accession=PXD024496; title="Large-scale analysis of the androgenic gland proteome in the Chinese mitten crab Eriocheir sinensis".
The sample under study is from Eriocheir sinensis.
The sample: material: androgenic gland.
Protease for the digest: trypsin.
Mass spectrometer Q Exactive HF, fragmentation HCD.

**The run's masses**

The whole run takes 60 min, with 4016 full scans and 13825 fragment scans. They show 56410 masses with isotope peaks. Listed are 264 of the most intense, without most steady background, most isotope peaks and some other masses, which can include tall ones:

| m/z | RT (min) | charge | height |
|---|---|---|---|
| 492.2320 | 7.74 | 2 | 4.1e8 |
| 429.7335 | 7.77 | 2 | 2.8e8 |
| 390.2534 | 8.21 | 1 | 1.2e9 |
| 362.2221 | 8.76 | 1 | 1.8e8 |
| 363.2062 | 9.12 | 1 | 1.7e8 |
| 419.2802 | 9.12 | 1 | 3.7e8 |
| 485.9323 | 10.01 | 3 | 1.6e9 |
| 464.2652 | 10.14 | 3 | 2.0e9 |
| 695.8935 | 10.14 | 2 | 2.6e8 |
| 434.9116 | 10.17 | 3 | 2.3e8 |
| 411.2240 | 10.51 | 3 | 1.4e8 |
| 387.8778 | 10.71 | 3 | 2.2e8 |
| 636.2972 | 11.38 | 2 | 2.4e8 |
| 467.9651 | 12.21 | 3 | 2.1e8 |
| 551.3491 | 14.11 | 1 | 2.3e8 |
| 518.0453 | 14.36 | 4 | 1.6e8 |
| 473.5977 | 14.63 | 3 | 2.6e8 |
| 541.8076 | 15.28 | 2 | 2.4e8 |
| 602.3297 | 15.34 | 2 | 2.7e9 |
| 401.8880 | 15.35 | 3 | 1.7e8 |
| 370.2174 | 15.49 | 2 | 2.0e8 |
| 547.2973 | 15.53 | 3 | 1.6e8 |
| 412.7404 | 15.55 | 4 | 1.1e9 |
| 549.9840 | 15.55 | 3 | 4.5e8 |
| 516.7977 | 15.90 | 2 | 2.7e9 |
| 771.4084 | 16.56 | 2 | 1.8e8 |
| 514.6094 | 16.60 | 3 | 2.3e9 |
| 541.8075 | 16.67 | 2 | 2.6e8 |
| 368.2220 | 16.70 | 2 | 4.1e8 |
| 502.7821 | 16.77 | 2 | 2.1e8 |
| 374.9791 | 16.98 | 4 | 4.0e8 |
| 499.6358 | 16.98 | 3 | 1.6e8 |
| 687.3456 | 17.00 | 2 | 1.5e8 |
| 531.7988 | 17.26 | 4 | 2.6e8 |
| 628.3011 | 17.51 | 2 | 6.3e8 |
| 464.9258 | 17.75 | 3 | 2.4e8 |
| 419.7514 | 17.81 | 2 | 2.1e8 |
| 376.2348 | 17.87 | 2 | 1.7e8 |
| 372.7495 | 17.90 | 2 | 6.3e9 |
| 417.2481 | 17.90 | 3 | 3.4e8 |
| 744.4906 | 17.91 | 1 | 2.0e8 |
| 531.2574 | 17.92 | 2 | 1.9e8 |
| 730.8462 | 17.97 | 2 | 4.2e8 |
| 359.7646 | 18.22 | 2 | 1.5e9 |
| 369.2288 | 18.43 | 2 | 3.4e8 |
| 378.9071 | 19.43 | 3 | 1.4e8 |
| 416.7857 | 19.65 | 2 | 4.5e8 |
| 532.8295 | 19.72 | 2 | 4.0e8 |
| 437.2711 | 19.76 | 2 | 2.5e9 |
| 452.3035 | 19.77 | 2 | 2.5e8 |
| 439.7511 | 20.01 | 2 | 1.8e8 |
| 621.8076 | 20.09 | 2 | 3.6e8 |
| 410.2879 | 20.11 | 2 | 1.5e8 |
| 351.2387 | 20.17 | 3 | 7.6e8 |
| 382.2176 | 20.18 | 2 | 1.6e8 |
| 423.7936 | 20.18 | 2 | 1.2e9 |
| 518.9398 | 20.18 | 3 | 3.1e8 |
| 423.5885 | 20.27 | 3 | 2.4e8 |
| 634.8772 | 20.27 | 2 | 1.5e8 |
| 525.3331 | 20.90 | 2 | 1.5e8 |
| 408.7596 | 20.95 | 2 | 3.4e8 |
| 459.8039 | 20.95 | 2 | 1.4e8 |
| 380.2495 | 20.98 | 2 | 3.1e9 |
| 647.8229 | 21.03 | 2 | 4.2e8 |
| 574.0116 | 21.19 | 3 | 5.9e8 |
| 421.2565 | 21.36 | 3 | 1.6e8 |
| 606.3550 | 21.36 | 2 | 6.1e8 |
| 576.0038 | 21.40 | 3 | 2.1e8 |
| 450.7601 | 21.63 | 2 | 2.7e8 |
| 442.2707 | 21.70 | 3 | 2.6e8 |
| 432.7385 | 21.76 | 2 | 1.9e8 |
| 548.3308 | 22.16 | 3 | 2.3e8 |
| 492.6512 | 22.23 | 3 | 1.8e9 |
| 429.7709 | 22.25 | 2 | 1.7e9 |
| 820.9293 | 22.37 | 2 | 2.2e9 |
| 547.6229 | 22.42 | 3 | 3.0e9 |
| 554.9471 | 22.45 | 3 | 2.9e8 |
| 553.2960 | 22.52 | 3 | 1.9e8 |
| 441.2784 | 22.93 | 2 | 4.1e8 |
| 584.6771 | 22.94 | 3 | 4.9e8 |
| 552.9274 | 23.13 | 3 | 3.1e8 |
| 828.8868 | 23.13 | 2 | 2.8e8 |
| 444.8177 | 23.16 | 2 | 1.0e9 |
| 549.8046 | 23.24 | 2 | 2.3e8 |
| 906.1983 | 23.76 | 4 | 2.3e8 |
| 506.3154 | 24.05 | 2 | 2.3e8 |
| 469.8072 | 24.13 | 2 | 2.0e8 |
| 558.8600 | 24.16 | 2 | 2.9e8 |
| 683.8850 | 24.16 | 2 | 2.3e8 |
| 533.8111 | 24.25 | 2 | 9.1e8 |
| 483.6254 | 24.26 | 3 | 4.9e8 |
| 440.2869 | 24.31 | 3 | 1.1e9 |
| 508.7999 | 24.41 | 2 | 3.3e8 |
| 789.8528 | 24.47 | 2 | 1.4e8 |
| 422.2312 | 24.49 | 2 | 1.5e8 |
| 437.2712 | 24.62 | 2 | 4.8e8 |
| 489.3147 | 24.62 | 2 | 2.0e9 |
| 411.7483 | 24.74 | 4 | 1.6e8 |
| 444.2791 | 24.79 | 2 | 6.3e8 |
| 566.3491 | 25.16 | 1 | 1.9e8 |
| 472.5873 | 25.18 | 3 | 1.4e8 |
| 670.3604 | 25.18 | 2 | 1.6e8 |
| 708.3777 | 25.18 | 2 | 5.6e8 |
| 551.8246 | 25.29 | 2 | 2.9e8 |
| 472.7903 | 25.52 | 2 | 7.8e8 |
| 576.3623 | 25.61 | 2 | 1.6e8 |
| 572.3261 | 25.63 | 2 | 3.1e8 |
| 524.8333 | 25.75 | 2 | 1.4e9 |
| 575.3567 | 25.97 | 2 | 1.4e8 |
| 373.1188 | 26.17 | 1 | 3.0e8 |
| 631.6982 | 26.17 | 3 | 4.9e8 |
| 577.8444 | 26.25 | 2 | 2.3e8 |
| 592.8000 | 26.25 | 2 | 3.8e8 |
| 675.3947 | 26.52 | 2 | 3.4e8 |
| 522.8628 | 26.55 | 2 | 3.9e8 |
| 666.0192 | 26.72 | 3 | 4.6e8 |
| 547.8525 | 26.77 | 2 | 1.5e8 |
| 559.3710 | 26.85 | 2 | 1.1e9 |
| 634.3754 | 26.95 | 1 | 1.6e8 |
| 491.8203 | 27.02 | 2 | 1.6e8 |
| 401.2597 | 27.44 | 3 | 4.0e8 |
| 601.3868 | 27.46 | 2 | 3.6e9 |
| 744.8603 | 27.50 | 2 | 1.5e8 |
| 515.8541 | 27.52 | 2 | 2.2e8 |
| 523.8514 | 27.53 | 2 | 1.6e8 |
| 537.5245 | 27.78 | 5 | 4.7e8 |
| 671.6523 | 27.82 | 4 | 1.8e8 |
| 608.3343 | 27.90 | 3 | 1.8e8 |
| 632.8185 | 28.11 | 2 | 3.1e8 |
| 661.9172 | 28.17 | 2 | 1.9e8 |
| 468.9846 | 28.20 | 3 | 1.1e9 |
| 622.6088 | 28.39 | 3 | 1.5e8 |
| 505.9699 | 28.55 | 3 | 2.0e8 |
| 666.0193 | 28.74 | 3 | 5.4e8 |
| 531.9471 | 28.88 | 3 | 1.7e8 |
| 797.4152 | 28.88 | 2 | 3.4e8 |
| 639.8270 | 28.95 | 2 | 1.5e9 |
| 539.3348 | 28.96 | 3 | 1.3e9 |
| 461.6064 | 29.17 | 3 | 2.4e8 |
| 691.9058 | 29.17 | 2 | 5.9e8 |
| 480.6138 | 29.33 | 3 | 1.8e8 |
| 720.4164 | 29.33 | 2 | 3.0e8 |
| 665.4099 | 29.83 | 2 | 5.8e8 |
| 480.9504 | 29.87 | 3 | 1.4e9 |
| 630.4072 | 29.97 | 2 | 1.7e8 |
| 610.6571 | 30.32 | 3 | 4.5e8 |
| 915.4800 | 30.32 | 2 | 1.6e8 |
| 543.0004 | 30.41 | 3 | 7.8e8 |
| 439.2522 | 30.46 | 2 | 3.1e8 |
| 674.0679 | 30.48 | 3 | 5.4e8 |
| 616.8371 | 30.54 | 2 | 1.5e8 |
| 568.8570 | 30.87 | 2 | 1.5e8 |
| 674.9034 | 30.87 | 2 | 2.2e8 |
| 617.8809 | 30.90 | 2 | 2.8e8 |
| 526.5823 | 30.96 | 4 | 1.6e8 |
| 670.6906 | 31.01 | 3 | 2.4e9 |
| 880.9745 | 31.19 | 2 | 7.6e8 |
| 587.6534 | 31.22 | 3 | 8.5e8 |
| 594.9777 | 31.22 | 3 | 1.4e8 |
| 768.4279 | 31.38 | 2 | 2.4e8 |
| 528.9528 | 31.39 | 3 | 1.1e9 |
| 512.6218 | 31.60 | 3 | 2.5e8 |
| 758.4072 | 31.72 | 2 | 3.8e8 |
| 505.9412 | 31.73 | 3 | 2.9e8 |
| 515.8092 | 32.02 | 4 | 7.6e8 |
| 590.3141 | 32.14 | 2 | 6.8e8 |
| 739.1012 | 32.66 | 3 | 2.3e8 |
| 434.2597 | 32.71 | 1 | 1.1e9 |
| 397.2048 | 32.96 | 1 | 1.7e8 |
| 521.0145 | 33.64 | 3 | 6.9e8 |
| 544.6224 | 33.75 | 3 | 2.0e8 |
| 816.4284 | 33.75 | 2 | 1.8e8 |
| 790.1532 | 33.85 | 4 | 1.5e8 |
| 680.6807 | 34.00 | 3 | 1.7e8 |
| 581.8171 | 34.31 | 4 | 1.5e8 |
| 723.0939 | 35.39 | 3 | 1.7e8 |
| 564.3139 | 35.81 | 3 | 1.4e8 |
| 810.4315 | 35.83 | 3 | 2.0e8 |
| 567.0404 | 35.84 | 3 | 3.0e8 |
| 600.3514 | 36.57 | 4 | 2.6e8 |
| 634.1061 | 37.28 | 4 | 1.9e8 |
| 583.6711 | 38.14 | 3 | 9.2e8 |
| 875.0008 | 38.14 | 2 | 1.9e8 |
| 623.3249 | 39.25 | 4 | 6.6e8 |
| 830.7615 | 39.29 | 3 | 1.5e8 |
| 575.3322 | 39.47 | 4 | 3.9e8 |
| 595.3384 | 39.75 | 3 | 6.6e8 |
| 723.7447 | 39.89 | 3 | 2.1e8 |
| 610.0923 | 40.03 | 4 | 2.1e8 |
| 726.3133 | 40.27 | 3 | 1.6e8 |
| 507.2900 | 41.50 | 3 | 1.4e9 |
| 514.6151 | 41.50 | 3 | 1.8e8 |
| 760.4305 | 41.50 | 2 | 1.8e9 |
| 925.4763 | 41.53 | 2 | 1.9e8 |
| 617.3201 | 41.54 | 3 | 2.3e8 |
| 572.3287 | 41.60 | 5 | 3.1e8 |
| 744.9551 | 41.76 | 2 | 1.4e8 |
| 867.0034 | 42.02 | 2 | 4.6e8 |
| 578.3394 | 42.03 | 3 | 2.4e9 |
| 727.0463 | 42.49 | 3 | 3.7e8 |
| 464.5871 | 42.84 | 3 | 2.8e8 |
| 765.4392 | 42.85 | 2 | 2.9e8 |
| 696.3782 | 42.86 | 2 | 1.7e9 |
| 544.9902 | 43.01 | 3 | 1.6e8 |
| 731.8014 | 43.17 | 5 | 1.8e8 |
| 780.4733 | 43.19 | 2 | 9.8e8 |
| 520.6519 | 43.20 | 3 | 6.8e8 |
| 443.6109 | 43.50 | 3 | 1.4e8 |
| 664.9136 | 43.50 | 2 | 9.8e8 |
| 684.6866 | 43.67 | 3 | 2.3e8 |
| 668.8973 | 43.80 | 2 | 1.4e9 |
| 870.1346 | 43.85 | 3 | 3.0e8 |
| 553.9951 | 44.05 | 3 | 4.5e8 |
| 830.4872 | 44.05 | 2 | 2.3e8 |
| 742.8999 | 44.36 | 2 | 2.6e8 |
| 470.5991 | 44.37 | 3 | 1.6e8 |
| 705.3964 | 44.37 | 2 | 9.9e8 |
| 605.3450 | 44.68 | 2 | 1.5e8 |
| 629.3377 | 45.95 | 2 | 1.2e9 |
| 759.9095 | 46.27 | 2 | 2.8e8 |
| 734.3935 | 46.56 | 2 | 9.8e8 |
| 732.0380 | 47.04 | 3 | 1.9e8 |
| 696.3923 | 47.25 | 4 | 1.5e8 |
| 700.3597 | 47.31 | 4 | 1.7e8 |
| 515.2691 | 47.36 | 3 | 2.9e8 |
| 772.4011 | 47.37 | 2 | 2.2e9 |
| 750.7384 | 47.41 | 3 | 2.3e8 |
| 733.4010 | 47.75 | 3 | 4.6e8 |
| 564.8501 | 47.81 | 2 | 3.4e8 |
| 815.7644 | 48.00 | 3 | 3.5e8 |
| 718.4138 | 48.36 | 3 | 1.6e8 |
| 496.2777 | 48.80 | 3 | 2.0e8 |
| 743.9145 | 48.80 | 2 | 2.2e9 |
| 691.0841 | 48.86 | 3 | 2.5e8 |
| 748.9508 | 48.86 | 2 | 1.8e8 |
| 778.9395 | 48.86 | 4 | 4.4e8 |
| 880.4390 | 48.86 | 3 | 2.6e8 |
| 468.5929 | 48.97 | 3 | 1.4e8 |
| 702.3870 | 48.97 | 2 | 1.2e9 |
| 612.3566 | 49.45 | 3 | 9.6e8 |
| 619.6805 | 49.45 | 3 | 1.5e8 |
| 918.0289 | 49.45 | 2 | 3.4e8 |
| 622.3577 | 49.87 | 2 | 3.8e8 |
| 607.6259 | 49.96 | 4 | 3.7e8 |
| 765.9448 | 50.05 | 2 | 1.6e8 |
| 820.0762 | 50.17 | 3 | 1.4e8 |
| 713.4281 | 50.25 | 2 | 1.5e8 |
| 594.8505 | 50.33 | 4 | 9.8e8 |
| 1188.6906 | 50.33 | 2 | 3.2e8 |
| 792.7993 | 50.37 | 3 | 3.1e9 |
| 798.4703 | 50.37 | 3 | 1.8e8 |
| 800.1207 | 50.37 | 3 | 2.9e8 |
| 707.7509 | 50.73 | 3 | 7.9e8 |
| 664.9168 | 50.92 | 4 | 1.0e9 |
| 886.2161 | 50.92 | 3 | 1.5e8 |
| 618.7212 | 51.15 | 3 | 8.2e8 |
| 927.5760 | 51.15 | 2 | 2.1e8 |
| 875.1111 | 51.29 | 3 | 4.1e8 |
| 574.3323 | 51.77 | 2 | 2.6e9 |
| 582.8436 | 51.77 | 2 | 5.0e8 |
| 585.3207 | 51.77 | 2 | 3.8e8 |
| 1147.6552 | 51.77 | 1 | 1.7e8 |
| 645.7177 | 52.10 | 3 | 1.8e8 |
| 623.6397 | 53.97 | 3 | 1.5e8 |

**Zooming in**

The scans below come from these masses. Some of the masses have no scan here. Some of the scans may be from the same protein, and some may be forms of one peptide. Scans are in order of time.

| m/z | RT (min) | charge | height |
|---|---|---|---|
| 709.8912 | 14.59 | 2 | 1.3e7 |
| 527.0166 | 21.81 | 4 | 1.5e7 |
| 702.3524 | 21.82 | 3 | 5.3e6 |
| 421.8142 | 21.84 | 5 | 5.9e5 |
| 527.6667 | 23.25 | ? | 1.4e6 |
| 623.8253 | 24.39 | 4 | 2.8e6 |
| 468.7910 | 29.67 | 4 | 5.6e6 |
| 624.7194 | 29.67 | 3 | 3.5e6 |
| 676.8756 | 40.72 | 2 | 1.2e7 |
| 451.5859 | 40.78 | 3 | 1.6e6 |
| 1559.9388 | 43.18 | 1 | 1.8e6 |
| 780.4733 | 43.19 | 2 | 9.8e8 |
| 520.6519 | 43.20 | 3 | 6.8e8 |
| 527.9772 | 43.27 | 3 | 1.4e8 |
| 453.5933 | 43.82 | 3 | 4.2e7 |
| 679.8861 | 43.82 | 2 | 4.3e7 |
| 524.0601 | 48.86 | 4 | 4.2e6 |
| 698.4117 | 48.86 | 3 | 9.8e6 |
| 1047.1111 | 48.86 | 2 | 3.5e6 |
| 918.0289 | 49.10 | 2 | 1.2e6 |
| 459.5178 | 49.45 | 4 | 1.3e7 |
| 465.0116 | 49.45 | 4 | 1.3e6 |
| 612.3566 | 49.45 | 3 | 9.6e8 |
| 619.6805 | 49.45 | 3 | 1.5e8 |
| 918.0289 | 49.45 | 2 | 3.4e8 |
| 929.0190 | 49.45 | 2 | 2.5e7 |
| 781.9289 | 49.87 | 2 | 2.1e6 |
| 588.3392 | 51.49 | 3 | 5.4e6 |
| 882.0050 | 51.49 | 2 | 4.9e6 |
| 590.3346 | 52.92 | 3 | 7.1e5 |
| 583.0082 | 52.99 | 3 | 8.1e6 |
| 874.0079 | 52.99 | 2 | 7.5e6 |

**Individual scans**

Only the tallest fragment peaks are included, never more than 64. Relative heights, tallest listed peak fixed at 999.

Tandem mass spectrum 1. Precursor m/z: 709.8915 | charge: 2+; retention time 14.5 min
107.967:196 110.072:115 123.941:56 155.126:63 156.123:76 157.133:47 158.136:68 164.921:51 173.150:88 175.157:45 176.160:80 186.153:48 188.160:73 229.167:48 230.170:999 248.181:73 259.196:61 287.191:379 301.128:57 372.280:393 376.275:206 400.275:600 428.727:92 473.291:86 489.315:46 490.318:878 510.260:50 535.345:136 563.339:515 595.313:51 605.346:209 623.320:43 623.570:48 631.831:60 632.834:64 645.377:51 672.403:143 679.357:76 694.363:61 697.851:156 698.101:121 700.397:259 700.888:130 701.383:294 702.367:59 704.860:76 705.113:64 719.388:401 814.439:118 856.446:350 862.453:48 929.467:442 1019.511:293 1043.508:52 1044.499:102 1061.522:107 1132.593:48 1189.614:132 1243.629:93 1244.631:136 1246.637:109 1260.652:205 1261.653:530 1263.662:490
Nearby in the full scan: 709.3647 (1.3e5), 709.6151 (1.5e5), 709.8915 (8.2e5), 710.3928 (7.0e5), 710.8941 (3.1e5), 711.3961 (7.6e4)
Likeliest peptide: (tmt)-GIYHNDNK(tmt)
Probability correct: 99%
Fragment ions: 110.072: Imm-H | 230.170: intact tag | 259.196: a1+ | 287.191: b1+ | 301.128: int YH | 372.280: a2+ | 376.275: y1+ | 400.275: b2+ | 428.727: y5++ | 473.291: y2-NH3+ | 490.318: y2+ | 510.260: y6++ | 535.345: a3+ | 563.339: b3+ | 605.346: y3+ | 672.403: a4+ | 700.397: b4+ | 700.888: parent-H2O++ | 701.383: parent-NH3++ | 702.367: y4-NH3+ | 719.388: y4+ | 814.439: b5+ | 856.446: y5+ | 929.467: b6+ | 1019.511: y6+ | 1043.508: b7+ | 1132.593: y7+

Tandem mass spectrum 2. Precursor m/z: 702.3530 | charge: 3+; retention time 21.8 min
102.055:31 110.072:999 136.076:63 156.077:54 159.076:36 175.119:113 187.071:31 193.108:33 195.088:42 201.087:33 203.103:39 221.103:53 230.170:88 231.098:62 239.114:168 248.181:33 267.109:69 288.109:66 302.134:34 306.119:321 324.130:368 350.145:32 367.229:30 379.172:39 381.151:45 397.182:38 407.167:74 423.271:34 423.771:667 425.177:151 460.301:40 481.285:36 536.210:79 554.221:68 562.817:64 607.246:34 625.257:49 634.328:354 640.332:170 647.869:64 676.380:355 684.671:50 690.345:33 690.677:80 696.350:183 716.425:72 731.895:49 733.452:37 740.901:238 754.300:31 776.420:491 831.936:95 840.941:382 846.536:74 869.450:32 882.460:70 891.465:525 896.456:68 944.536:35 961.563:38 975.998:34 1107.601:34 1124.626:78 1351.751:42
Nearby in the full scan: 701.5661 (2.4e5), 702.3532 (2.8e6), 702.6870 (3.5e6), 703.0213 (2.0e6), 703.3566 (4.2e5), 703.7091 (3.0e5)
Likeliest peptide: GEHTEAEGGIYDISNK(tmt)R
Probability correct: 99%
Fragment ions: 102.055: Imm-E | 110.072: Imm-H | 136.076: Imm-Y | 159.076: a2+ | 175.119: y1+ | 187.071: b2+ | 201.087: int EA | 203.103: int TE-CO | 221.103: int HT-H2O | 230.170: intact tag | 231.098: int TE | 239.114: int HT | 267.109: int EH | 302.134: int TEA | 306.119: b3-H2O+ | 324.130: b3+ | 367.229: y4++ | 397.182: a4+ | 407.167: b4-H2O+ | 423.771: y5++ | 425.177: b4+ | 481.285: y6++ | 536.210: b5-H2O+ | 554.221: b5+ | 562.817: y7++ | 607.246: b6-H2O+ | 625.257: b6+ | 640.332: y15+++ | 647.869: y9++ | 676.380: y10++ | 696.350: parent-H2O+++ | 716.425: y4-NH3+ | 731.895: y11-H2O++ | 733.452: y4+ | 740.901: y11++ | 754.300: b7+ | 776.420: y12++ | 831.936: y13-H2O++ | 840.941: y13++ | 846.536: y5+ | 882.460: y14-H2O++ | 891.465: y14++ | 944.536: y6-NH3+ | 961.563: y6+ | 1107.601: y7-NH3+ | 1124.626: y7+ | 1351.751: y10+

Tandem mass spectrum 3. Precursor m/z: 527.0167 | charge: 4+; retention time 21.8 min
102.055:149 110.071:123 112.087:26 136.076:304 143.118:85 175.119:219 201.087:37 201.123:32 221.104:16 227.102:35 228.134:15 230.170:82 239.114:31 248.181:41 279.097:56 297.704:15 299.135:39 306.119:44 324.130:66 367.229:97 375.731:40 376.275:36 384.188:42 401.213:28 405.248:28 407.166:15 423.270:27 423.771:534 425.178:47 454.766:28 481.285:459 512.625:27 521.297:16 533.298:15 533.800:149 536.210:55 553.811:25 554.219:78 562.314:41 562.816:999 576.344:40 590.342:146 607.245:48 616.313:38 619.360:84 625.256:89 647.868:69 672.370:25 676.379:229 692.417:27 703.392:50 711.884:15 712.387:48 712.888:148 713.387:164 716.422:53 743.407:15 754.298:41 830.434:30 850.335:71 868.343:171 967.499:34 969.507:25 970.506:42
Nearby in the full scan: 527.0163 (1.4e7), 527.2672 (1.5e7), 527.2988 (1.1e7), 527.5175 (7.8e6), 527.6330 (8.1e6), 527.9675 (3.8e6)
Same neutral mass as scan 2, at another charge and at about the same time. Shared peaks include that scan's b7+, y1+, y4++, y5++, y6++, y7++, y9++ and y10++.
Likeliest peptide: GEHTEAEGGIYDISNK(tmt)R
Probability correct: 99%
Fragment ions: 102.055: Imm-E | 110.071: Imm-H | 112.087: Imm-R-NH3 | 136.076: Imm-Y | 175.119: y1+ | 201.087: int EA | 201.123: int IS | 221.104: int HT-H2O | 228.134: int GGI | 230.170: intact tag | 239.114: int HT | 279.097: int YD | 306.119: b3-H2O+ | 324.130: b3+ | 367.229: y4++ | 407.166: b4-H2O+ | 423.771: y5++ | 425.178: b4+ | 481.285: y6++ | 536.210: b5-H2O+ | 553.811: y7-H2O++ | 554.219: b5+ | 562.816: y7++ | 607.245: b6-H2O+ | 619.360: y8++ | 625.256: b6+ | 647.868: y9++ | 676.379: y10++ | 716.422: y4-NH3+ | 754.298: b7+ | 850.335: b9-H2O+ | 868.343: b9+

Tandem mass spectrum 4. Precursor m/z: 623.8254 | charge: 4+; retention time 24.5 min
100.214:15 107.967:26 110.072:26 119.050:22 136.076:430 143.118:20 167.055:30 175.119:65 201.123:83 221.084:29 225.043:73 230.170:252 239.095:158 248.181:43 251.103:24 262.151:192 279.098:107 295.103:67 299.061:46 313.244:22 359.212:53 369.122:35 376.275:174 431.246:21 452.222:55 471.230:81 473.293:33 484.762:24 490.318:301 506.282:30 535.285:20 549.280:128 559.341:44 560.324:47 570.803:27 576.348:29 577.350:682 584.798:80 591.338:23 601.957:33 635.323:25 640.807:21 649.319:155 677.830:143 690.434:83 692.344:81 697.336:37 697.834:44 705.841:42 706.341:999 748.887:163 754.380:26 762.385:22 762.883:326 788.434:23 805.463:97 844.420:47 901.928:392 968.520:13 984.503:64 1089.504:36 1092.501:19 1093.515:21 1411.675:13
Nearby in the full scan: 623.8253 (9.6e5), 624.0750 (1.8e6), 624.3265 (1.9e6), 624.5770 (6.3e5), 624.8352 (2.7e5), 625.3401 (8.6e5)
Likeliest peptide: (tmt)-GTRGEHTEAEGGIYDISNK(tmt)
Probability correct: 99%
Fragment ions: 110.072: Imm-H | 136.076: Imm-Y | 201.123: int IS | 230.170: intact tag | 251.103: int YD-CO | 279.098: int YD | 376.275: y1+ | 452.222: b11+++ | 471.230: b12+++ | 473.293: y2-NH3+ | 484.762: b7++ | 490.318: y2+ | 549.280: b8++ | 559.341: y3-H2O+ | 560.324: y3-NH3+ | 577.350: y3+ | 584.798: b9++ | 640.807: b10-NH3++ | 649.319: b10++ | 677.830: b11++ | 690.434: y4+ | 697.336: b12-H2O++ | 697.834: b12-NH3++ | 706.341: b12++ | 762.883: b13++ | 788.434: y5-NH3+ | 805.463: y5+ | 844.420: b14++ | 901.928: b15++ | 1411.675: b12+

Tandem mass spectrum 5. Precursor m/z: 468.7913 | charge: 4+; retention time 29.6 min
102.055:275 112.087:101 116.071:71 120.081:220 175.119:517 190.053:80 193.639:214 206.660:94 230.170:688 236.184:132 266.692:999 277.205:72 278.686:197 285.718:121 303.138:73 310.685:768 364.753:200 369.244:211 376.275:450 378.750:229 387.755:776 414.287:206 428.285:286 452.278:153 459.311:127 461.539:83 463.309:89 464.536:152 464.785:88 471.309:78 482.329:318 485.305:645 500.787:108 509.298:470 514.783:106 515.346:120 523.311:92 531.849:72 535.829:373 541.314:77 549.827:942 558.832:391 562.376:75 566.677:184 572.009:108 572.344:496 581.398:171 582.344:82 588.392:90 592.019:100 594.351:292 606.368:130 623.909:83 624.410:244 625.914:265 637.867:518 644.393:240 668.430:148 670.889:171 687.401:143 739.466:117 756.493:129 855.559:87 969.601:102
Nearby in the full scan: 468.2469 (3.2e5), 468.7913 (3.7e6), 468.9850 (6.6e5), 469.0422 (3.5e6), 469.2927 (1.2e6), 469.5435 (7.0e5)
Likeliest peptide: (tmt)-RLVSAVNEIEK(tmt)R
Probability correct: 99%
Fragment ions: 102.055: Imm-E | 112.087: Imm-R-NH3 | 175.119: y1+ | 193.639: b1++ | 230.170: intact tag | 266.692: y2++ | 378.750: b5++ | 387.755: y4++ | 428.285: b6++ | 452.278: y5++ | 464.536: parent-NH3++++ | 464.785: parent-NH3++++ isotope | 482.329: b2-NH3+ | 485.305: b7++ | 500.787: y6-NH3++ | 509.298: y6++ | 515.346: y2-NH3+ | 541.314: b8-NH3++ | 549.827: b8++ | 558.832: y7++ | 566.677: b11+++ | 581.398: b3-NH3+ | 594.351: y8++ | 606.368: b9++ | 637.867: y9++ | 644.393: y3-NH3+ | 668.430: b4-NH3+ | 670.889: b10++ | 687.401: y10++ | 739.466: b5-NH3+ | 756.493: b5+ | 855.559: b6+ | 969.601: b7+

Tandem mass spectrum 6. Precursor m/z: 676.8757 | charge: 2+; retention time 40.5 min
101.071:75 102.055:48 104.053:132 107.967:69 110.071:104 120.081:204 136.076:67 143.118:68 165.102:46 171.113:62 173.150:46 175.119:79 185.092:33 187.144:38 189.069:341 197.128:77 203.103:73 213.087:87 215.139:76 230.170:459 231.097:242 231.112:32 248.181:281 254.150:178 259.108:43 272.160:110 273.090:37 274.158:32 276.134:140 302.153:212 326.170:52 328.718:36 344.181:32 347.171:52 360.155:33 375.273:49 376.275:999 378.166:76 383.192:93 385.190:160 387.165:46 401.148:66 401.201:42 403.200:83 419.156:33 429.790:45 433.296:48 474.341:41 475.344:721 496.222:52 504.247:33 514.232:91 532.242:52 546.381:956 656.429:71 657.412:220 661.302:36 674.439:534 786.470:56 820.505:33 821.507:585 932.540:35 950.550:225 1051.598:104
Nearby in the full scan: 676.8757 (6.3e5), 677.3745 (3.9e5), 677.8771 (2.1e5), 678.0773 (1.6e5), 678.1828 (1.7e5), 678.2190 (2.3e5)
Likeliest peptide: MGLTEFQAVK(tmt)
Probability correct: 99%
Fragment ions: 101.071: Imm-Q | 102.055: Imm-E | 104.053: Imm-M | 120.081: Imm-F | 143.118: int GL-CO | 171.113: int GL | 187.144: int LT-CO | 189.069: b2+ | 197.128: int LT-H2O | 203.103: int TE-CO | 213.087: int TE-H2O | 215.139: int LT | 230.170: intact tag | 231.097: int TE | 254.150: int GLT-H2O | 272.160: int GLT | 274.158: a3+ | 276.134: int FQ | 302.153: b3+ | 326.170: int LTE-H2O | 344.181: int LTE | 347.171: int FQA | 360.155: int TEF-H2O | 376.275: y1+ | 378.166: int TEF | 385.190: b4-H2O+ | 401.201: int GLTE | 403.200: b4+ | 475.344: y2+ | 504.247: a5+ | 514.232: b5-H2O+ | 532.242: b5+ | 546.381: y3+ | 656.429: y4-H2O+ | 657.412: y4-NH3+ | 661.302: b6-H2O+ | 674.439: y4+ | 821.507: y5+ | 932.540: y6-H2O+ | 950.550: y6+ | 1051.598: y7+

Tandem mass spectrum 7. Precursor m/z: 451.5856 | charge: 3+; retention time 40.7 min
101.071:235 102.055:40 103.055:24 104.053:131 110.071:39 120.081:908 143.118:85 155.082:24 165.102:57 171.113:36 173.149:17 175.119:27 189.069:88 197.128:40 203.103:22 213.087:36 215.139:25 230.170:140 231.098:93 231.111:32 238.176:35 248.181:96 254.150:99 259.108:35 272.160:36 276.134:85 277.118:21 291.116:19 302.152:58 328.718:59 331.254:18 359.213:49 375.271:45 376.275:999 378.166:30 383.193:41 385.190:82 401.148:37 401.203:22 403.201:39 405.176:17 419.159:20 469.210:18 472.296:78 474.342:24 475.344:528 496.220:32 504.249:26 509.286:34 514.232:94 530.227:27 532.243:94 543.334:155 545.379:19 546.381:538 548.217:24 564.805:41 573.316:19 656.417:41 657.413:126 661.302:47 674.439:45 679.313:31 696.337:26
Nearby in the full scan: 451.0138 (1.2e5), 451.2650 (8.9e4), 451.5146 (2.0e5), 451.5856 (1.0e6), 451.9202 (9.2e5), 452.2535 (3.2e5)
Same neutral mass as scan 6, in a different charge state and at about the same time. The peaks in common include scan 6's b2+, b3+, b4+, b5+, y1+, y2+, y3+ and y4+.
Likeliest peptide: MGLTEFQAVK(tmt)
Probability correct: 99%
Fragment ions: 101.071: Imm-Q | 102.055: Imm-E | 104.053: Imm-M | 120.081: Imm-F | 143.118: int GL-CO | 171.113: int GL | 189.069: b2+ | 197.128: int LT-H2O | 203.103: int TE-CO | 213.087: int TE-H2O | 215.139: int LT | 230.170: intact tag | 231.098: int TE | 238.176: y2++ | 254.150: int GLT-H2O | 259.108: int EF-H2O | 272.160: int GLT | 276.134: int FQ | 277.118: int EF | 302.152: b3+ | 376.275: y1+ | 378.166: int TEF | 385.190: b4-H2O+ | 401.203: int GLTE | 403.201: b4+ | 405.176: int EFQ | 475.344: y2+ | 504.249: a5+ | 514.232: b5-H2O+ | 532.243: b5+ | 546.381: y3+ | 657.413: y4-NH3+ | 661.302: b6-H2O+ | 674.439: y4+ | 679.313: b6+

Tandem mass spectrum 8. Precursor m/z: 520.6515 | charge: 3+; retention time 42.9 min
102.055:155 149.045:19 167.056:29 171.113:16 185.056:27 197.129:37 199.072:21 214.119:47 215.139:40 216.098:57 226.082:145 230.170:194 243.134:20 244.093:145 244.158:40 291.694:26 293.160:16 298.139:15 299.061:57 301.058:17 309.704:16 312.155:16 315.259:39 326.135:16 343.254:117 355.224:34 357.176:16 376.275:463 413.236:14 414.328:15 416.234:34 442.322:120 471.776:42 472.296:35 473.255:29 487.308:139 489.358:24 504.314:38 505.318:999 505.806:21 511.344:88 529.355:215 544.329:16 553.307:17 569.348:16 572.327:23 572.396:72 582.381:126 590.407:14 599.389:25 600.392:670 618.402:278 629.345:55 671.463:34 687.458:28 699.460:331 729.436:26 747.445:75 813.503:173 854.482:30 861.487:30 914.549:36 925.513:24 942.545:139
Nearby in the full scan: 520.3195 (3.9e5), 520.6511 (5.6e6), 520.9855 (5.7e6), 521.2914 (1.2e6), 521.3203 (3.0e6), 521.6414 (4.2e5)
Likeliest peptide: (tmt)-LVSAVNEIEK(tmt)
Probability correct: 99%
Fragment ions: 102.055: Imm-E | 171.113: int AV | 214.119: int VN | 215.139: int EI-CO | 216.098: int NE-CO | 226.082: int NE-H2O | 230.170: intact tag | 243.134: int EI | 244.093: int NE | 244.158: y2-H2O++ | 309.704: y3++ | 315.259: a1+ | 343.254: b1+ | 357.176: int NEI | 376.275: y1+ | 414.328: a2+ | 442.322: b2+ | 471.776: y6-H2O++ | 487.308: y2-H2O+ | 505.318: y2+ | 511.344: b3-H2O+ | 529.355: b3+ | 572.396: a4+ | 582.381: b4-H2O+ | 600.392: b4+ | 618.402: y3+ | 671.463: a5+ | 699.460: b5+ | 729.436: y4-H2O+ | 747.445: y4+ | 813.503: b6+ | 861.487: y5+ | 914.549: a7+ | 925.513: b7-NH3+ | 942.545: b7+

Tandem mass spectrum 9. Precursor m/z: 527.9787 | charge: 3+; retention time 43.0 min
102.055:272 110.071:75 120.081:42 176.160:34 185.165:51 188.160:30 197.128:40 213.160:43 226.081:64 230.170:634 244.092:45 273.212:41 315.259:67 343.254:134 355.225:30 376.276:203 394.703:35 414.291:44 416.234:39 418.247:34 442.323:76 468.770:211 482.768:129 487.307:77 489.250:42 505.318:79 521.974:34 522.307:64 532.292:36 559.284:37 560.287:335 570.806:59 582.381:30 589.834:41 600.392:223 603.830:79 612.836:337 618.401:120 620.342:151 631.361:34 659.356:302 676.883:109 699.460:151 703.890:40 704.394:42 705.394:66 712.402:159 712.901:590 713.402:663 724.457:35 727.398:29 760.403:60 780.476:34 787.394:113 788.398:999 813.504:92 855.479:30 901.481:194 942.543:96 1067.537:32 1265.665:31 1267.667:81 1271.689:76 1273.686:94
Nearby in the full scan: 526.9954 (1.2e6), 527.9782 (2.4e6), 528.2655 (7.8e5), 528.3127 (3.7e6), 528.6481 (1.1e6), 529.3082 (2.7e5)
Compared with scan 8, the neutral mass is about 21.98 Da heavier. The peaks in common include that scan's b1+, b2+, b4+, b5+, b6+, y1+, y2+ and y3+.
Likeliest peptide: (tmt)-LVSAVNEIEK(tmt), carrying a sodium ion in place of a proton (+21.982 Da) at an undetermined site
Probability correct: 90%
Fragment ions: 102.055: Imm-E | 230.170: intact tag | 315.259: a1+ | 343.254: b1+ | 376.276: y1+ | 442.323: b2+ | 482.768: y6-H2O++ | 487.307: y2-H2O+ | 505.318: y2+ | 521.974: parent-H2O+++ | 522.307: parent-NH3+++ | 570.806: y8++ | 582.381: b4-H2O+ | 600.392: b4+ | 618.401: y3+ | 620.342: y9++ | 699.460: b5+ | 813.504: b6+

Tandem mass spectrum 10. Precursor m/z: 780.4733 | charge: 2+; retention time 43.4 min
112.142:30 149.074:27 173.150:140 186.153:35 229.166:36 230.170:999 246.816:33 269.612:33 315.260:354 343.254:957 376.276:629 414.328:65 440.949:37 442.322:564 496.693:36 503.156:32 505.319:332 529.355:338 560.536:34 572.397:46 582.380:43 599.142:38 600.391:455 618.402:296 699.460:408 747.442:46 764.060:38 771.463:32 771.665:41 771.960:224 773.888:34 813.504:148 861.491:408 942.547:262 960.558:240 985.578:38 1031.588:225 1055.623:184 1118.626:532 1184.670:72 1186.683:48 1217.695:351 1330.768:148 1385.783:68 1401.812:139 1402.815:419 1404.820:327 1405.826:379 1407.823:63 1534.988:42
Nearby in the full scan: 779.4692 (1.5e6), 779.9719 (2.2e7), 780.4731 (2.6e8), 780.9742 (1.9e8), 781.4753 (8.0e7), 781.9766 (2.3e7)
Same neutral mass as scan 8, in a different charge state and at about the same time. Shared peaks include scan 8's b5+, b6+, b7+, y1+, y2+, y3+, y4+ and y5+.
Likeliest peptide: (tmt)-LVSAVNEIEK(tmt)
Probability correct: 99%
Fragment ions: 230.170: intact tag | 315.260: a1+ | 343.254: b1+ | 376.276: y1+ | 414.328: a2+ | 442.322: b2+ | 505.319: y2+ | 529.355: b3+ | 572.397: a4+ | 582.380: b4-H2O+ | 600.391: b4+ | 618.402: y3+ | 699.460: b5+ | 747.442: y4+ | 771.463: parent-H2O++ | 771.960: parent-NH3++ | 813.504: b6+ | 861.491: y5+ | 942.547: b7+ | 960.558: y6+ | 1031.588: y7+ | 1055.623: b8+ | 1118.626: y8+ | 1184.670: b9+ | 1217.695: y9+

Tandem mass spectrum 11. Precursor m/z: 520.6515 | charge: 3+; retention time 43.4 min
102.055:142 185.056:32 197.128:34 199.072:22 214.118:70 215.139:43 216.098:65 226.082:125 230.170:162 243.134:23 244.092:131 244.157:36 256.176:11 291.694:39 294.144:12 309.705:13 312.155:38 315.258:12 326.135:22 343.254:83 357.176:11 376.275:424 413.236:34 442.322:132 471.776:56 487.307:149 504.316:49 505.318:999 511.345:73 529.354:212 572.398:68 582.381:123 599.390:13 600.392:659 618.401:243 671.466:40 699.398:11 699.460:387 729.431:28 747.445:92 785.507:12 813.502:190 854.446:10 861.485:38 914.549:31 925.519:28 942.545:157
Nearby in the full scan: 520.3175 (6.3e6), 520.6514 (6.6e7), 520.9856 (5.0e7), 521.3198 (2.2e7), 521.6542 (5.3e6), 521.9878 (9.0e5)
Same precursor as scan 8. Shared peaks include scan 8's b6+, b7+, y1+, y2+, y3+, y3++, y4+ and y5+.
Likeliest peptide: (tmt)-LVSAVNEIEK(tmt)
Probability correct: 99%
Fragment ions: 102.055: Imm-E | 214.118: int VN | 215.139: int EI-CO | 216.098: int NE-CO | 226.082: int NE-H2O | 230.170: intact tag | 243.134: int EI | 244.092: int NE | 244.157: y2-H2O++ | 309.705: y3++ | 315.258: a1+ | 343.254: b1+ | 357.176: int NEI | 376.275: y1+ | 442.322: b2+ | 471.776: y6-H2O++ | 487.307: y2-H2O+ | 505.318: y2+ | 511.345: b3-H2O+ | 529.354: b3+ | 572.398: a4+ | 582.381: b4-H2O+ | 600.392: b4+ | 618.401: y3+ | 671.466: a5+ | 699.460: b5+ | 729.431: y4-H2O+ | 747.445: y4+ | 785.507: a6+ | 813.502: b6+ | 861.485: y5+ | 914.549: a7+ | 925.519: b7-NH3+ | 942.545: b7+

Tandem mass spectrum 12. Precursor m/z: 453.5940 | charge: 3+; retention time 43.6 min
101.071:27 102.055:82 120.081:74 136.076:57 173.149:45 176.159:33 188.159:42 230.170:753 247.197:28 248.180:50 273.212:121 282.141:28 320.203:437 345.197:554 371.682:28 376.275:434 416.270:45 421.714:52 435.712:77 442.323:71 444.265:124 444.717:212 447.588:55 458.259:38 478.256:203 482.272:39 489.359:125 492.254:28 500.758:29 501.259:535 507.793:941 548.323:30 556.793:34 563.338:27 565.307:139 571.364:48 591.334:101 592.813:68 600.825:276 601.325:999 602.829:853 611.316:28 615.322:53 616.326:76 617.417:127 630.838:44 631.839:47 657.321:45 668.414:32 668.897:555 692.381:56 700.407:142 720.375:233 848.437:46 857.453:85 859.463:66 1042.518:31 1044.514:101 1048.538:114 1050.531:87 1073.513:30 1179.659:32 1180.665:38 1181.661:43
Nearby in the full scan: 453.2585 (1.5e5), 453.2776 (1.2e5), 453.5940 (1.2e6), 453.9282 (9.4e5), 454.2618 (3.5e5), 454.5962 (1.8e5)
Likeliest peptide: (tmt)-DVFEQLK(tmt), carrying a sodium ion in place of a proton (+21.982 Da) at an undetermined site
Probability correct: 90%
Fragment ions: 101.071: Imm-Q | 120.081: Imm-F | 230.170: intact tag | 345.197: b1+ | 376.275: y1+ | 416.270: a2+ | 444.265: b2+ | 447.588: parent-H2O+++ | 458.259: y5++ | 489.359: y2+ | 507.793: y6++ | 563.338: a3+ | 591.334: b3+ | 617.417: y3+

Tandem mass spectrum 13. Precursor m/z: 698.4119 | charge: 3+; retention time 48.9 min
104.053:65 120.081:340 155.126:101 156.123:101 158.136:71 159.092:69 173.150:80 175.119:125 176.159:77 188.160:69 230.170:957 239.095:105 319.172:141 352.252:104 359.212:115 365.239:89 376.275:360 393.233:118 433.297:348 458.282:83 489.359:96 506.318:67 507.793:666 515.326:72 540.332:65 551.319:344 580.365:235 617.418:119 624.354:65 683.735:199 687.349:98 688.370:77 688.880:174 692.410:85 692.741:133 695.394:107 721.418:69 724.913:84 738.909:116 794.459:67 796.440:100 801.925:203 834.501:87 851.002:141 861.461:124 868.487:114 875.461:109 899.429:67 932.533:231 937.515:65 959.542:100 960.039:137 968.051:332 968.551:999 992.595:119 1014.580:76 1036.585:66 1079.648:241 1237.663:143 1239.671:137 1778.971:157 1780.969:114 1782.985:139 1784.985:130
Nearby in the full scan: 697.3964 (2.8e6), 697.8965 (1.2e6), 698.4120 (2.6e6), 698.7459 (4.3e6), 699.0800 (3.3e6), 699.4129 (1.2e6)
Likeliest peptide: unknown

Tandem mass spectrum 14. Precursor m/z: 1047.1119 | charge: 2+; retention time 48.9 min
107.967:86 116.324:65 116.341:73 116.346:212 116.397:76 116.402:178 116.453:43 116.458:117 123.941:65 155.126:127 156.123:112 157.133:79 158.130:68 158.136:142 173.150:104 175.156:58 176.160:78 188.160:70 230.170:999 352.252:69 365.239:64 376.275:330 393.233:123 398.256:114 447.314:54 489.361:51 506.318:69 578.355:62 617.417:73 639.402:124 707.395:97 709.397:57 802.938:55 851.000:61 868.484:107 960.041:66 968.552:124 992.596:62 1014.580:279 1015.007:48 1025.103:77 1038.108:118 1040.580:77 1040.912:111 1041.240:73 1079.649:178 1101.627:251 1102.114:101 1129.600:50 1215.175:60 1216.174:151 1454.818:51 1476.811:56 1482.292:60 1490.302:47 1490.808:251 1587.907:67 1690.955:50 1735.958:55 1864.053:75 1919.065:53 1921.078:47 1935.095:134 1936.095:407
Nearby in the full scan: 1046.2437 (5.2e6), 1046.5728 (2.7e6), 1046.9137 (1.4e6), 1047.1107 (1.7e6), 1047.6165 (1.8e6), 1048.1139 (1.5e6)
Against scan 12, this peptide measures about 734.45 Da heavier. The peaks in common include that scan's y1+, y2+ and y3+. Shifted by that mass: that scan's b1+ to 1079.649 (b5+ here).
Likeliest peptide: (tmt)-YLTK(tmt)DVFEQLK(tmt) and a sodium ion in place of a proton (+21.982 Da), position not fixed by the fragments
Probability correct: 90%
Fragment ions: 230.170: intact tag | 365.239: a1+ | 376.275: y1+ | 393.233: b1+ | 489.361: y2+ | 506.318: b2+ | 617.417: y3+ | 802.938: b9++ | 851.000: y10++ | 1014.580: y6+ | 1038.108: parent-H2O++ | 1079.649: b5+ | 1129.600: y7+ | 1476.811: b8+ | 1587.907: y9+

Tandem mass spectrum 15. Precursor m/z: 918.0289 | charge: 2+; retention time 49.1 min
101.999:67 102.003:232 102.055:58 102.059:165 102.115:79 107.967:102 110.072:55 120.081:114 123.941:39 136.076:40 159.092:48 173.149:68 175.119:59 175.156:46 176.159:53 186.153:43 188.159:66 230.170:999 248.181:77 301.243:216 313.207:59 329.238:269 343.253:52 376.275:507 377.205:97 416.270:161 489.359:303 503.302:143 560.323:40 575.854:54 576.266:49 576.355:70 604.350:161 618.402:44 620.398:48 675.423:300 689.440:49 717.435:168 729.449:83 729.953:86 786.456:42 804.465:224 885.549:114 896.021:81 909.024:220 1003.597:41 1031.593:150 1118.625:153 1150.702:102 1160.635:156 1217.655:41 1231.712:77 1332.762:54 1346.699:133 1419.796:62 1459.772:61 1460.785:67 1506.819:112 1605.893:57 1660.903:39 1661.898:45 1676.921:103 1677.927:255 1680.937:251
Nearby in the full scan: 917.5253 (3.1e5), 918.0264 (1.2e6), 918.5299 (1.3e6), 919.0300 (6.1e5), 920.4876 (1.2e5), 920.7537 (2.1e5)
Likeliest peptide: (tmt)-VSSTLSNLEGELK(tmt)
Probability correct: 99%
Fragment ions: 102.055: Imm-E | 230.170: intact tag | 301.243: a1+ | 329.238: b1+ | 376.275: y1+ | 416.270: b2+ | 489.359: y2+ | 503.302: b3+ | 576.355: a4+ | 604.350: b4+ | 618.402: y3+ | 675.423: y4+ | 689.440: a5+ | 717.435: b5+ | 786.456: b6-H2O+ | 804.465: b6+ | 909.024: parent-H2O++ | 1003.597: a8+ | 1031.593: b8+ | 1118.625: y8+ | 1160.635: b9+ | 1217.655: b10+ | 1231.712: y9+ | 1332.762: y10+ | 1346.699: b11+ | 1419.796: y11+ | 1459.772: b12+ | 1460.785: b12+ isotope | 1506.819: y12+

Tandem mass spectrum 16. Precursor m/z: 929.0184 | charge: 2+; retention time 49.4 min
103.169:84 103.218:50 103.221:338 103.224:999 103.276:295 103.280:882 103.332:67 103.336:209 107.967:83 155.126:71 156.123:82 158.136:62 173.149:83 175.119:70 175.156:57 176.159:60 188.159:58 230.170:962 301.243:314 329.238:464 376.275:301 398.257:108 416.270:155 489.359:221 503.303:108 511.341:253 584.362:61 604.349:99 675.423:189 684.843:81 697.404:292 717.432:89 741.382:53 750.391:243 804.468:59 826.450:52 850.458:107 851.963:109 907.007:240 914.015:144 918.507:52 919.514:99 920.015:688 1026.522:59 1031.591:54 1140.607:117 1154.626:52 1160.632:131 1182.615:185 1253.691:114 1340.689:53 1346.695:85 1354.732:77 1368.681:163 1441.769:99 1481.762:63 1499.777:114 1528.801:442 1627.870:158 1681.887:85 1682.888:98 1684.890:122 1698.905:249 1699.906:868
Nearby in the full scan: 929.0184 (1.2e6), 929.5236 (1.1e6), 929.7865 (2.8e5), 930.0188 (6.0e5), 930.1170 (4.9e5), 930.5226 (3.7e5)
Compared with scan 15, the neutral mass is about 21.98 Da heavier. Recurring here: scan 15's b3+, b4+, b5+, b6+, b8+, b9+, y1+ and y2+. Moved by the same mass: scan 15's b11+ to 1368.681, b12+ to 1481.762, y4+ to 697.404, y8+ to 1140.607, y9+ to 1253.691.
Likeliest peptide: (tmt)-VSSTLSNLEGELK(tmt) with a sodium ion in place of a proton (+21.982 Da); the site is not settled
Probability correct: 90%
Fragment ions: 230.170: intact tag | 301.243: a1+ | 329.238: b1+ | 376.275: y1+ | 398.257: b2-H2O+ | 416.270: b2+ | 489.359: y2+ | 503.303: b3+ | 604.349: b4+ | 697.404: y4+ | 717.432: b5+ | 804.468: b6+ | 826.450: y5+ | 918.507: b7+ | 920.015: parent-H2O++ | 1031.591: b8+ | 1140.607: y8+ | 1160.632: b9+ | 1253.691: y9+ | 1340.689: a11+ | 1354.732: y10+ | 1368.681: b11+ | 1441.769: y11+ | 1481.762: b12+ | 1528.801: y12+

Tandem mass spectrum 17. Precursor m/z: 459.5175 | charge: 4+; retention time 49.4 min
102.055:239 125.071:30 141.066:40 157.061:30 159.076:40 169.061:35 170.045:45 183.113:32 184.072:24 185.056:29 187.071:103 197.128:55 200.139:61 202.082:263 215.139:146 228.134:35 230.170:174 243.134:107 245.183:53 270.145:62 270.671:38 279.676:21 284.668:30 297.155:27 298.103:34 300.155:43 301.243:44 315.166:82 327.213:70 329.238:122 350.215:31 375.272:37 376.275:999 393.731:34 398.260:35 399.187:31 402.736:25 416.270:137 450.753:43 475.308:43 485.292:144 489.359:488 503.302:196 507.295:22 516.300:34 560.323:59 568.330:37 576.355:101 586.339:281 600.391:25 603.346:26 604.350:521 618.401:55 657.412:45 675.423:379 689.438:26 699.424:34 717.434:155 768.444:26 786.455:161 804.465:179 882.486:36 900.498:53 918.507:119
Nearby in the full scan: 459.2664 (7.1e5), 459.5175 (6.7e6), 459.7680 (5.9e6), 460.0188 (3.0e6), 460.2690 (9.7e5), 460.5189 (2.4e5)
Same neutral mass as scan 15, at another charge and at about the same time. The peaks in common include scan 15's b3+, b4+, b5+, b6+, y1+, y2+, y3+ and y4+.
Likeliest peptide: (tmt)-VSSTLSNLEGELK(tmt)
Probability correct: 99%
Fragment ions: 102.055: Imm-E | 159.076: int EG-CO | 169.061: int EG-H2O | 184.072: int SN-H2O | 187.071: int EG | 197.128: int TL-H2O | 200.139: int NL-CO | 202.082: int SN | 215.139: int TL | 228.134: int NL | 230.170: intact tag | 243.134: int LE | 245.183: y2++ | 297.155: int LSN-H2O | 300.155: int LEG | 301.243: a1+ | 315.166: int LSN | 329.238: b1+ | 376.275: y1+ | 393.731: y5-H2O++ | 398.260: b2-H2O+ | 402.736: y5++ | 416.270: b2+ | 475.308: a3+ | 485.292: b3-H2O+ | 489.359: y2+ | 503.302: b3+ | 507.295: y7-H2O++ | 516.300: y7++ | 576.355: a4+ | 586.339: b4-H2O+ | 600.391: y3-H2O+ | 604.350: b4+ | 618.401: y3+ | 657.412: y4-H2O+ | 675.423: y4+ | 689.438: a5+ | 699.424: b5-H2O+ | 717.434: b5+ | 786.455: b6-H2O+ | 804.465: b6+ | 900.498: b7-H2O+ | 918.507: b7+

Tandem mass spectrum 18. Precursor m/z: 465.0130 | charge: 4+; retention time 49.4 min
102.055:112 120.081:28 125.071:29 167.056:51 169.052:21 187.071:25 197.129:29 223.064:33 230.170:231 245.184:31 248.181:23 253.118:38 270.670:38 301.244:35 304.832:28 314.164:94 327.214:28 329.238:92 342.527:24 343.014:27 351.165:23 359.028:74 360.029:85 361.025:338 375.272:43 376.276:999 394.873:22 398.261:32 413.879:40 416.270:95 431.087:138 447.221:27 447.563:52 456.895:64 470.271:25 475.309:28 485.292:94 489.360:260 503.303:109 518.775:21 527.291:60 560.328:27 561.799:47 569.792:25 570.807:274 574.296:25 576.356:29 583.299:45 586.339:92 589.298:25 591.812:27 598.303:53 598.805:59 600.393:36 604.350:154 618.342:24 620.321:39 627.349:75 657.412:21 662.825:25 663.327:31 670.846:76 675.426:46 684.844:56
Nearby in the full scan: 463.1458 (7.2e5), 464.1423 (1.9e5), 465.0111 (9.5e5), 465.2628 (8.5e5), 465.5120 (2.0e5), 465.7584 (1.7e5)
Same neutral mass as scan 16, at another charge and at about the same time. A modification may sit on another residue here, which would move the fragments between the two sites. The peaks in common include that scan's b1+, b2+, b3+, b4+, y1+ and y2+.
Likeliest peptide: (tmt)-VSSTLSNLEGELK(tmt) with a sodium ion in place of a proton (+21.982 Da); the site is not settled
Probability correct: 90%
Fragment ions: 102.055: Imm-E | 187.071: int GE | 230.170: intact tag | 245.184: y2++ | 301.244: a1+ | 329.238: b1+ | 376.276: y1+ | 398.261: b2-H2O+ | 416.270: b2+ | 470.271: y6++ | 475.309: a3+ | 485.292: b3-H2O+ | 489.360: y2+ | 503.303: b3+ | 518.775: y7-NH3++ | 527.291: y7++ | 561.799: y8-H2O++ | 570.807: y8++ | 576.356: a4+ | 586.339: b4-H2O+ | 600.393: y3-H2O+ | 604.350: b4+ | 618.342: y9-H2O++ | 627.349: y9++ | 657.412: y4-H2O+ | 675.426: y4+

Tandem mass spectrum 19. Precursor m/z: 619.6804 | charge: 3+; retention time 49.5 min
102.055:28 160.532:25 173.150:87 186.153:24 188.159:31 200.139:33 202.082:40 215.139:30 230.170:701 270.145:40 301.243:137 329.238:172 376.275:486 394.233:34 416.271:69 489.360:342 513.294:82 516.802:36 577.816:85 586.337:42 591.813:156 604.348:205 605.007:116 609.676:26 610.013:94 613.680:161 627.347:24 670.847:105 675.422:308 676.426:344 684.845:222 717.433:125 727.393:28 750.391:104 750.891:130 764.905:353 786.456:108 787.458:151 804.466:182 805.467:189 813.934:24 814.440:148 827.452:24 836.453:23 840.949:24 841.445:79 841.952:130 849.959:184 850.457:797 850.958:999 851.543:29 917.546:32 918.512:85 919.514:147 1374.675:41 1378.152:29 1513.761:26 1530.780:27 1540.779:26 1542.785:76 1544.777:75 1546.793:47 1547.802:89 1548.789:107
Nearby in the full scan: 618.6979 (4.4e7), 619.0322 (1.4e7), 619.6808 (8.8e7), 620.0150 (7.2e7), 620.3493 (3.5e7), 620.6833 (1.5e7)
Same neutral mass as scan 16, at another charge and at about the same time. A modification may sit on another residue here, which would move the fragments between the two sites. Recurring here: scan 16's b1+, b2+, b4+, b5+, b6+, b7+, y1+ and y2+.
Likeliest peptide: (tmt)-VSSTLSNLEGELK(tmt) + a sodium ion in place of a proton (+21.982 Da) (site open)
Probability correct: 90%
Fragment ions: 102.055: Imm-E | 230.170: intact tag | 301.243: a1+ | 329.238: b1+ | 376.275: y1+ | 416.271: b2+ | 489.360: y2+ | 586.337: b4-H2O+ | 604.348: b4+ | 613.680: parent-H2O+++ | 627.347: y9++ | 675.422: y4+ | 717.433: b5+ | 764.905: y12++ | 786.456: b6-H2O+ | 804.466: b6+ | 805.467: b6+ isotope | 918.512: b7+

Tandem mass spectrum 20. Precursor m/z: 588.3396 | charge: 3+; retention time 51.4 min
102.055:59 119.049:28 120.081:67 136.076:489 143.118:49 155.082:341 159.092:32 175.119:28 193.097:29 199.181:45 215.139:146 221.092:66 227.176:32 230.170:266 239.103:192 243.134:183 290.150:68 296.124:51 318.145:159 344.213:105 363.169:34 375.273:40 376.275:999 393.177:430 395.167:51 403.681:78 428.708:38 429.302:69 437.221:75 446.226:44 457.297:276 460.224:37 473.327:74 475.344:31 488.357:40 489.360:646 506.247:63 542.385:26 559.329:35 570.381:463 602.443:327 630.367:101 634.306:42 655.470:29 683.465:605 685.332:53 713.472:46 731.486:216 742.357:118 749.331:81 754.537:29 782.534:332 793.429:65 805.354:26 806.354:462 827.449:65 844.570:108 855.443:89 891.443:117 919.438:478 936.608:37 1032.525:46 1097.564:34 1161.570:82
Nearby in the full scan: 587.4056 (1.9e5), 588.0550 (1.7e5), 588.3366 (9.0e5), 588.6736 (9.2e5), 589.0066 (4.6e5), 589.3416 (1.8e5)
Likeliest peptide: (tmt)-EM(ox)QDGILELIK(tmt)
Probability correct: 99%
Fragment ions: 102.055: Imm-E | 230.170: intact tag | 376.275: y1+ | 489.360: y2+ | 506.247: b2+ | 602.443: y3+ | 634.306: b3+ | 685.332: b4-CH4SO+ | 713.472: y4-H2O+ | 731.486: y4+ | 742.357: b5-CH4SO+ | 749.331: b4+ | 806.354: b5+ | 844.570: y5+ | 855.443: b6-CH4SO+ | 891.443: a6+ | 919.438: b6+ | 1032.525: b7+ | 1097.564: b8-CH4SO+ | 1161.570: b8+

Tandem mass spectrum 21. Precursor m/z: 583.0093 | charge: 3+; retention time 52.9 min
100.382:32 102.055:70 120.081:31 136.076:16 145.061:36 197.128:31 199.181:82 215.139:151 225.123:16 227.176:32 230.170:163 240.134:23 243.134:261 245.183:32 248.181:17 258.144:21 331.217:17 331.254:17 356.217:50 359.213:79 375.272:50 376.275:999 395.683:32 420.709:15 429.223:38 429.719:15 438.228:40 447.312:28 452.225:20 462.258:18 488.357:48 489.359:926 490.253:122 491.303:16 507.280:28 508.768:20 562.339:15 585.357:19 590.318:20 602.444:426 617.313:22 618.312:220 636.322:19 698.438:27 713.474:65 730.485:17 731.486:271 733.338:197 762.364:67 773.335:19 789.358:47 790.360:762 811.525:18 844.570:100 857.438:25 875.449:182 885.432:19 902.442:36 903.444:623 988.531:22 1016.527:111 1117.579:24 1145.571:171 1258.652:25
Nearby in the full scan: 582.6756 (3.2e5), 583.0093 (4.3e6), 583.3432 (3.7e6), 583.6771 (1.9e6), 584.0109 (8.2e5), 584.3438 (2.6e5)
Relative to scan 20, the neutral mass is about 15.99 Da lighter. The peaks in common include scan 20's y1+, y2+, y3+, y4+ and y5+. Moved by the same mass: scan 20's b2+ to 490.253, b3+ to 618.312, b4+ to 733.338, b5+ to 790.360, b6+ to 903.444.
Likeliest peptide: (tmt)-EMQDGILELIK(tmt)
Probability correct: 99%
Fragment ions: 102.055: Imm-E | 199.181: int IL-CO | 215.139: int LE-CO | 225.123: int LE-H2O | 227.176: int IL | 230.170: intact tag | 243.134: int LE | 245.183: y2++ | 331.217: a1+ | 356.217: int ILE | 359.213: b1+ | 376.275: y1+ | 462.258: a2+ | 489.359: y2+ | 490.253: b2+ | 590.318: a3+ | 602.444: y3+ | 618.312: b3+ | 713.474: y4-H2O+ | 731.486: y4+ | 733.338: b4+ | 762.364: a5+ | 773.335: b5-NH3+ | 790.360: b5+ | 844.570: y5+ | 875.449: a6+ | 885.432: b6-H2O+ | 903.444: b6+ | 988.531: a7+ | 1016.527: b7+ | 1117.579: a8+ | 1145.571: b8+ | 1258.652: b9+

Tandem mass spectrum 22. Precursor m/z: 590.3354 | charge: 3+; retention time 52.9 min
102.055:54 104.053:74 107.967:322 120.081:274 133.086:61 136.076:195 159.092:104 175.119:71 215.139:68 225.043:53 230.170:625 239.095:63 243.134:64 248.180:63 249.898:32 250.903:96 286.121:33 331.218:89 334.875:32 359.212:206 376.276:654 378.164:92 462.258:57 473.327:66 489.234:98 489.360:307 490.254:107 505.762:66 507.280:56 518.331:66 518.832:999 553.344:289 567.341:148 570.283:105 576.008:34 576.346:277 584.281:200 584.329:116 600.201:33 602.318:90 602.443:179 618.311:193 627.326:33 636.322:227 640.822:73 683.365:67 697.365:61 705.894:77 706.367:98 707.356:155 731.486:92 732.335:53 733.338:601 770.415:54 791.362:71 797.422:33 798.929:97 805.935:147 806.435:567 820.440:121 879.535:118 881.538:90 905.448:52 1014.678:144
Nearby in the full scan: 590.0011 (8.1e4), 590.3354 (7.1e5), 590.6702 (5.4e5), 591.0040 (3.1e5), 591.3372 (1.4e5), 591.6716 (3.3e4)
Compared with scan 21, the neutral mass is about 21.98 Da heavier. Recurring here: scan 21's b1+, b2+, b3+, b4+, y1+, y2+ and y3+.
Likeliest peptide: (tmt)-EMQDGILELIK(tmt) + a sodium ion in place of a proton (+21.982 Da) (site open)
Probability correct: 90%
Fragment ions: 102.055: Imm-E | 104.053: Imm-M | 230.170: intact tag | 331.218: a1+ | 359.212: b1+ | 376.276: y1+ | 462.258: a2+ | 489.360: y2+ | 490.254: b2+ | 518.832: y7++ | 567.341: y8-H2O++ | 576.346: y8++ | 584.329: parent-H2O+++ | 602.443: y3+ | 618.311: b3+ | 705.894: y10++ | 733.338: b4+

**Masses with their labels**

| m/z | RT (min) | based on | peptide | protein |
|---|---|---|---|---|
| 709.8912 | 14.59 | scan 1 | (tmt)-GIYHNDNK(tmt) | Arginine kinase (Q9NH48) |
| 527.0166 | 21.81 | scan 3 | GEHTEAEGGIYDISNK(tmt)R | Arginine kinase (Q9NH48) |
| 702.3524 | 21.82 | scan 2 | GEHTEAEGGIYDISNK(tmt)R | Arginine kinase (Q9NH48) |
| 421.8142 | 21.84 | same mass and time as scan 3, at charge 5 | GEHTEAEGGIYDISNK(tmt)R | Arginine kinase (Q9NH48) |
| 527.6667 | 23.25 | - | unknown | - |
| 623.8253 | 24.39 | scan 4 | (tmt)-GTRGEHTEAEGGIYDISNK(tmt) | Arginine kinase (Q9NH48) |
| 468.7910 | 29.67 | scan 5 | (tmt)-RLVSAVNEIEK(tmt)R | Arginine kinase (Q9NH48) |
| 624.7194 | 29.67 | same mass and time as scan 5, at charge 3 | (tmt)-RLVSAVNEIEK(tmt)R | Arginine kinase (Q9NH48) |
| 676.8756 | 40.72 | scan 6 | MGLTEFQAVK(tmt) | Arginine kinase (Q9NH48) |
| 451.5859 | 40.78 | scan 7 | MGLTEFQAVK(tmt) | Arginine kinase (Q9NH48) |
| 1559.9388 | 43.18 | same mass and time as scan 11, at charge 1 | (tmt)-LVSAVNEIEK(tmt) | Arginine kinase (Q9NH48) |
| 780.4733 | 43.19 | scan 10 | (tmt)-LVSAVNEIEK(tmt) | Arginine kinase (Q9NH48) |
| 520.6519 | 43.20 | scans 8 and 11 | (tmt)-LVSAVNEIEK(tmt) | Arginine kinase (Q9NH48) |
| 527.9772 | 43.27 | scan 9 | (tmt)-LVSAVNEIEK(tmt) + a sodium ion in place of a proton (+21.982 Da) (site open) | Arginine kinase (Q9NH48) |
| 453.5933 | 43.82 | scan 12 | (tmt)-DVFEQLK(tmt) + a sodium ion in place of a proton (+21.982 Da) (site open) | Arginine kinase (Q9NH48) |
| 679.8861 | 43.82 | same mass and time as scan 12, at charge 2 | (tmt)-DVFEQLK(tmt), carrying a sodium ion in place of a proton (+21.982 Da) at an undetermined site | Arginine kinase (Q9NH48) |
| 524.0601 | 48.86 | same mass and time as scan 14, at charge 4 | (tmt)-YLTK(tmt)DVFEQLK(tmt) with a sodium ion in place of a proton (+21.982 Da); the site is not settled | Arginine kinase (Q9NH48) |
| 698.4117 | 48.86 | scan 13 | unknown | - |
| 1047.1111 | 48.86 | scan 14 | (tmt)-YLTK(tmt)DVFEQLK(tmt) with a sodium ion in place of a proton (+21.982 Da) (unlocalised) | Arginine kinase (Q9NH48) |
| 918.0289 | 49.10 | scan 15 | (tmt)-VSSTLSNLEGELK(tmt) | Arginine kinase (Q9NH48) |
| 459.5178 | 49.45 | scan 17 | (tmt)-VSSTLSNLEGELK(tmt) | Arginine kinase (Q9NH48) |
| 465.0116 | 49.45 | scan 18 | (tmt)-VSSTLSNLEGELK(tmt), carrying a sodium ion in place of a proton (+21.982 Da) at an undetermined site | Arginine kinase (Q9NH48) |
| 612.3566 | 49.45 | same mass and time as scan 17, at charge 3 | (tmt)-VSSTLSNLEGELK(tmt) | Arginine kinase (Q9NH48) |
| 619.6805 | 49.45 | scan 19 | (tmt)-VSSTLSNLEGELK(tmt), carrying a sodium ion in place of a proton (+21.982 Da) at an undetermined site | Arginine kinase (Q9NH48) |
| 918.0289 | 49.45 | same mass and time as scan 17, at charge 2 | (tmt)-VSSTLSNLEGELK(tmt) | Arginine kinase (Q9NH48) |
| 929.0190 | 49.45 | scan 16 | (tmt)-VSSTLSNLEGELK(tmt) + a sodium ion in place of a proton (+21.982 Da) (site open) | Arginine kinase (Q9NH48) |
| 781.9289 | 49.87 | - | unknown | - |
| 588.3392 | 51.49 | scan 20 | (tmt)-EM(ox)QDGILELIK(tmt) | Arginine kinase (Q9NH48) |
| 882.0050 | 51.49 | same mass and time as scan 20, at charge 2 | (tmt)-EM(ox)QDGILELIK(tmt) | Arginine kinase (Q9NH48) |
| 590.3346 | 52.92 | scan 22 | (tmt)-EMQDGILELIK(tmt) plus a sodium ion in place of a proton (+21.982 Da), site not determined | Arginine kinase (Q9NH48) |
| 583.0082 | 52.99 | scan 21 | (tmt)-EMQDGILELIK(tmt) | Arginine kinase (Q9NH48) |
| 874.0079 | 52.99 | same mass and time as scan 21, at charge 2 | (tmt)-EMQDGILELIK(tmt) | Arginine kinase (Q9NH48) |

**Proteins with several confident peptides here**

- Scans 1, 2, 3, 4, 5, 6, 7, 8, 9, 10, 11, 12, 14, 15, 16, 17, 18, 19, 20, 21 and 22: 10 peptides of Arginine kinase (Q9NH48, Eriocheir sinensis). These scans cover residues 30-40, 152-164, 209-216, 245-256, 310-329 and 331-351 of its 357 residues.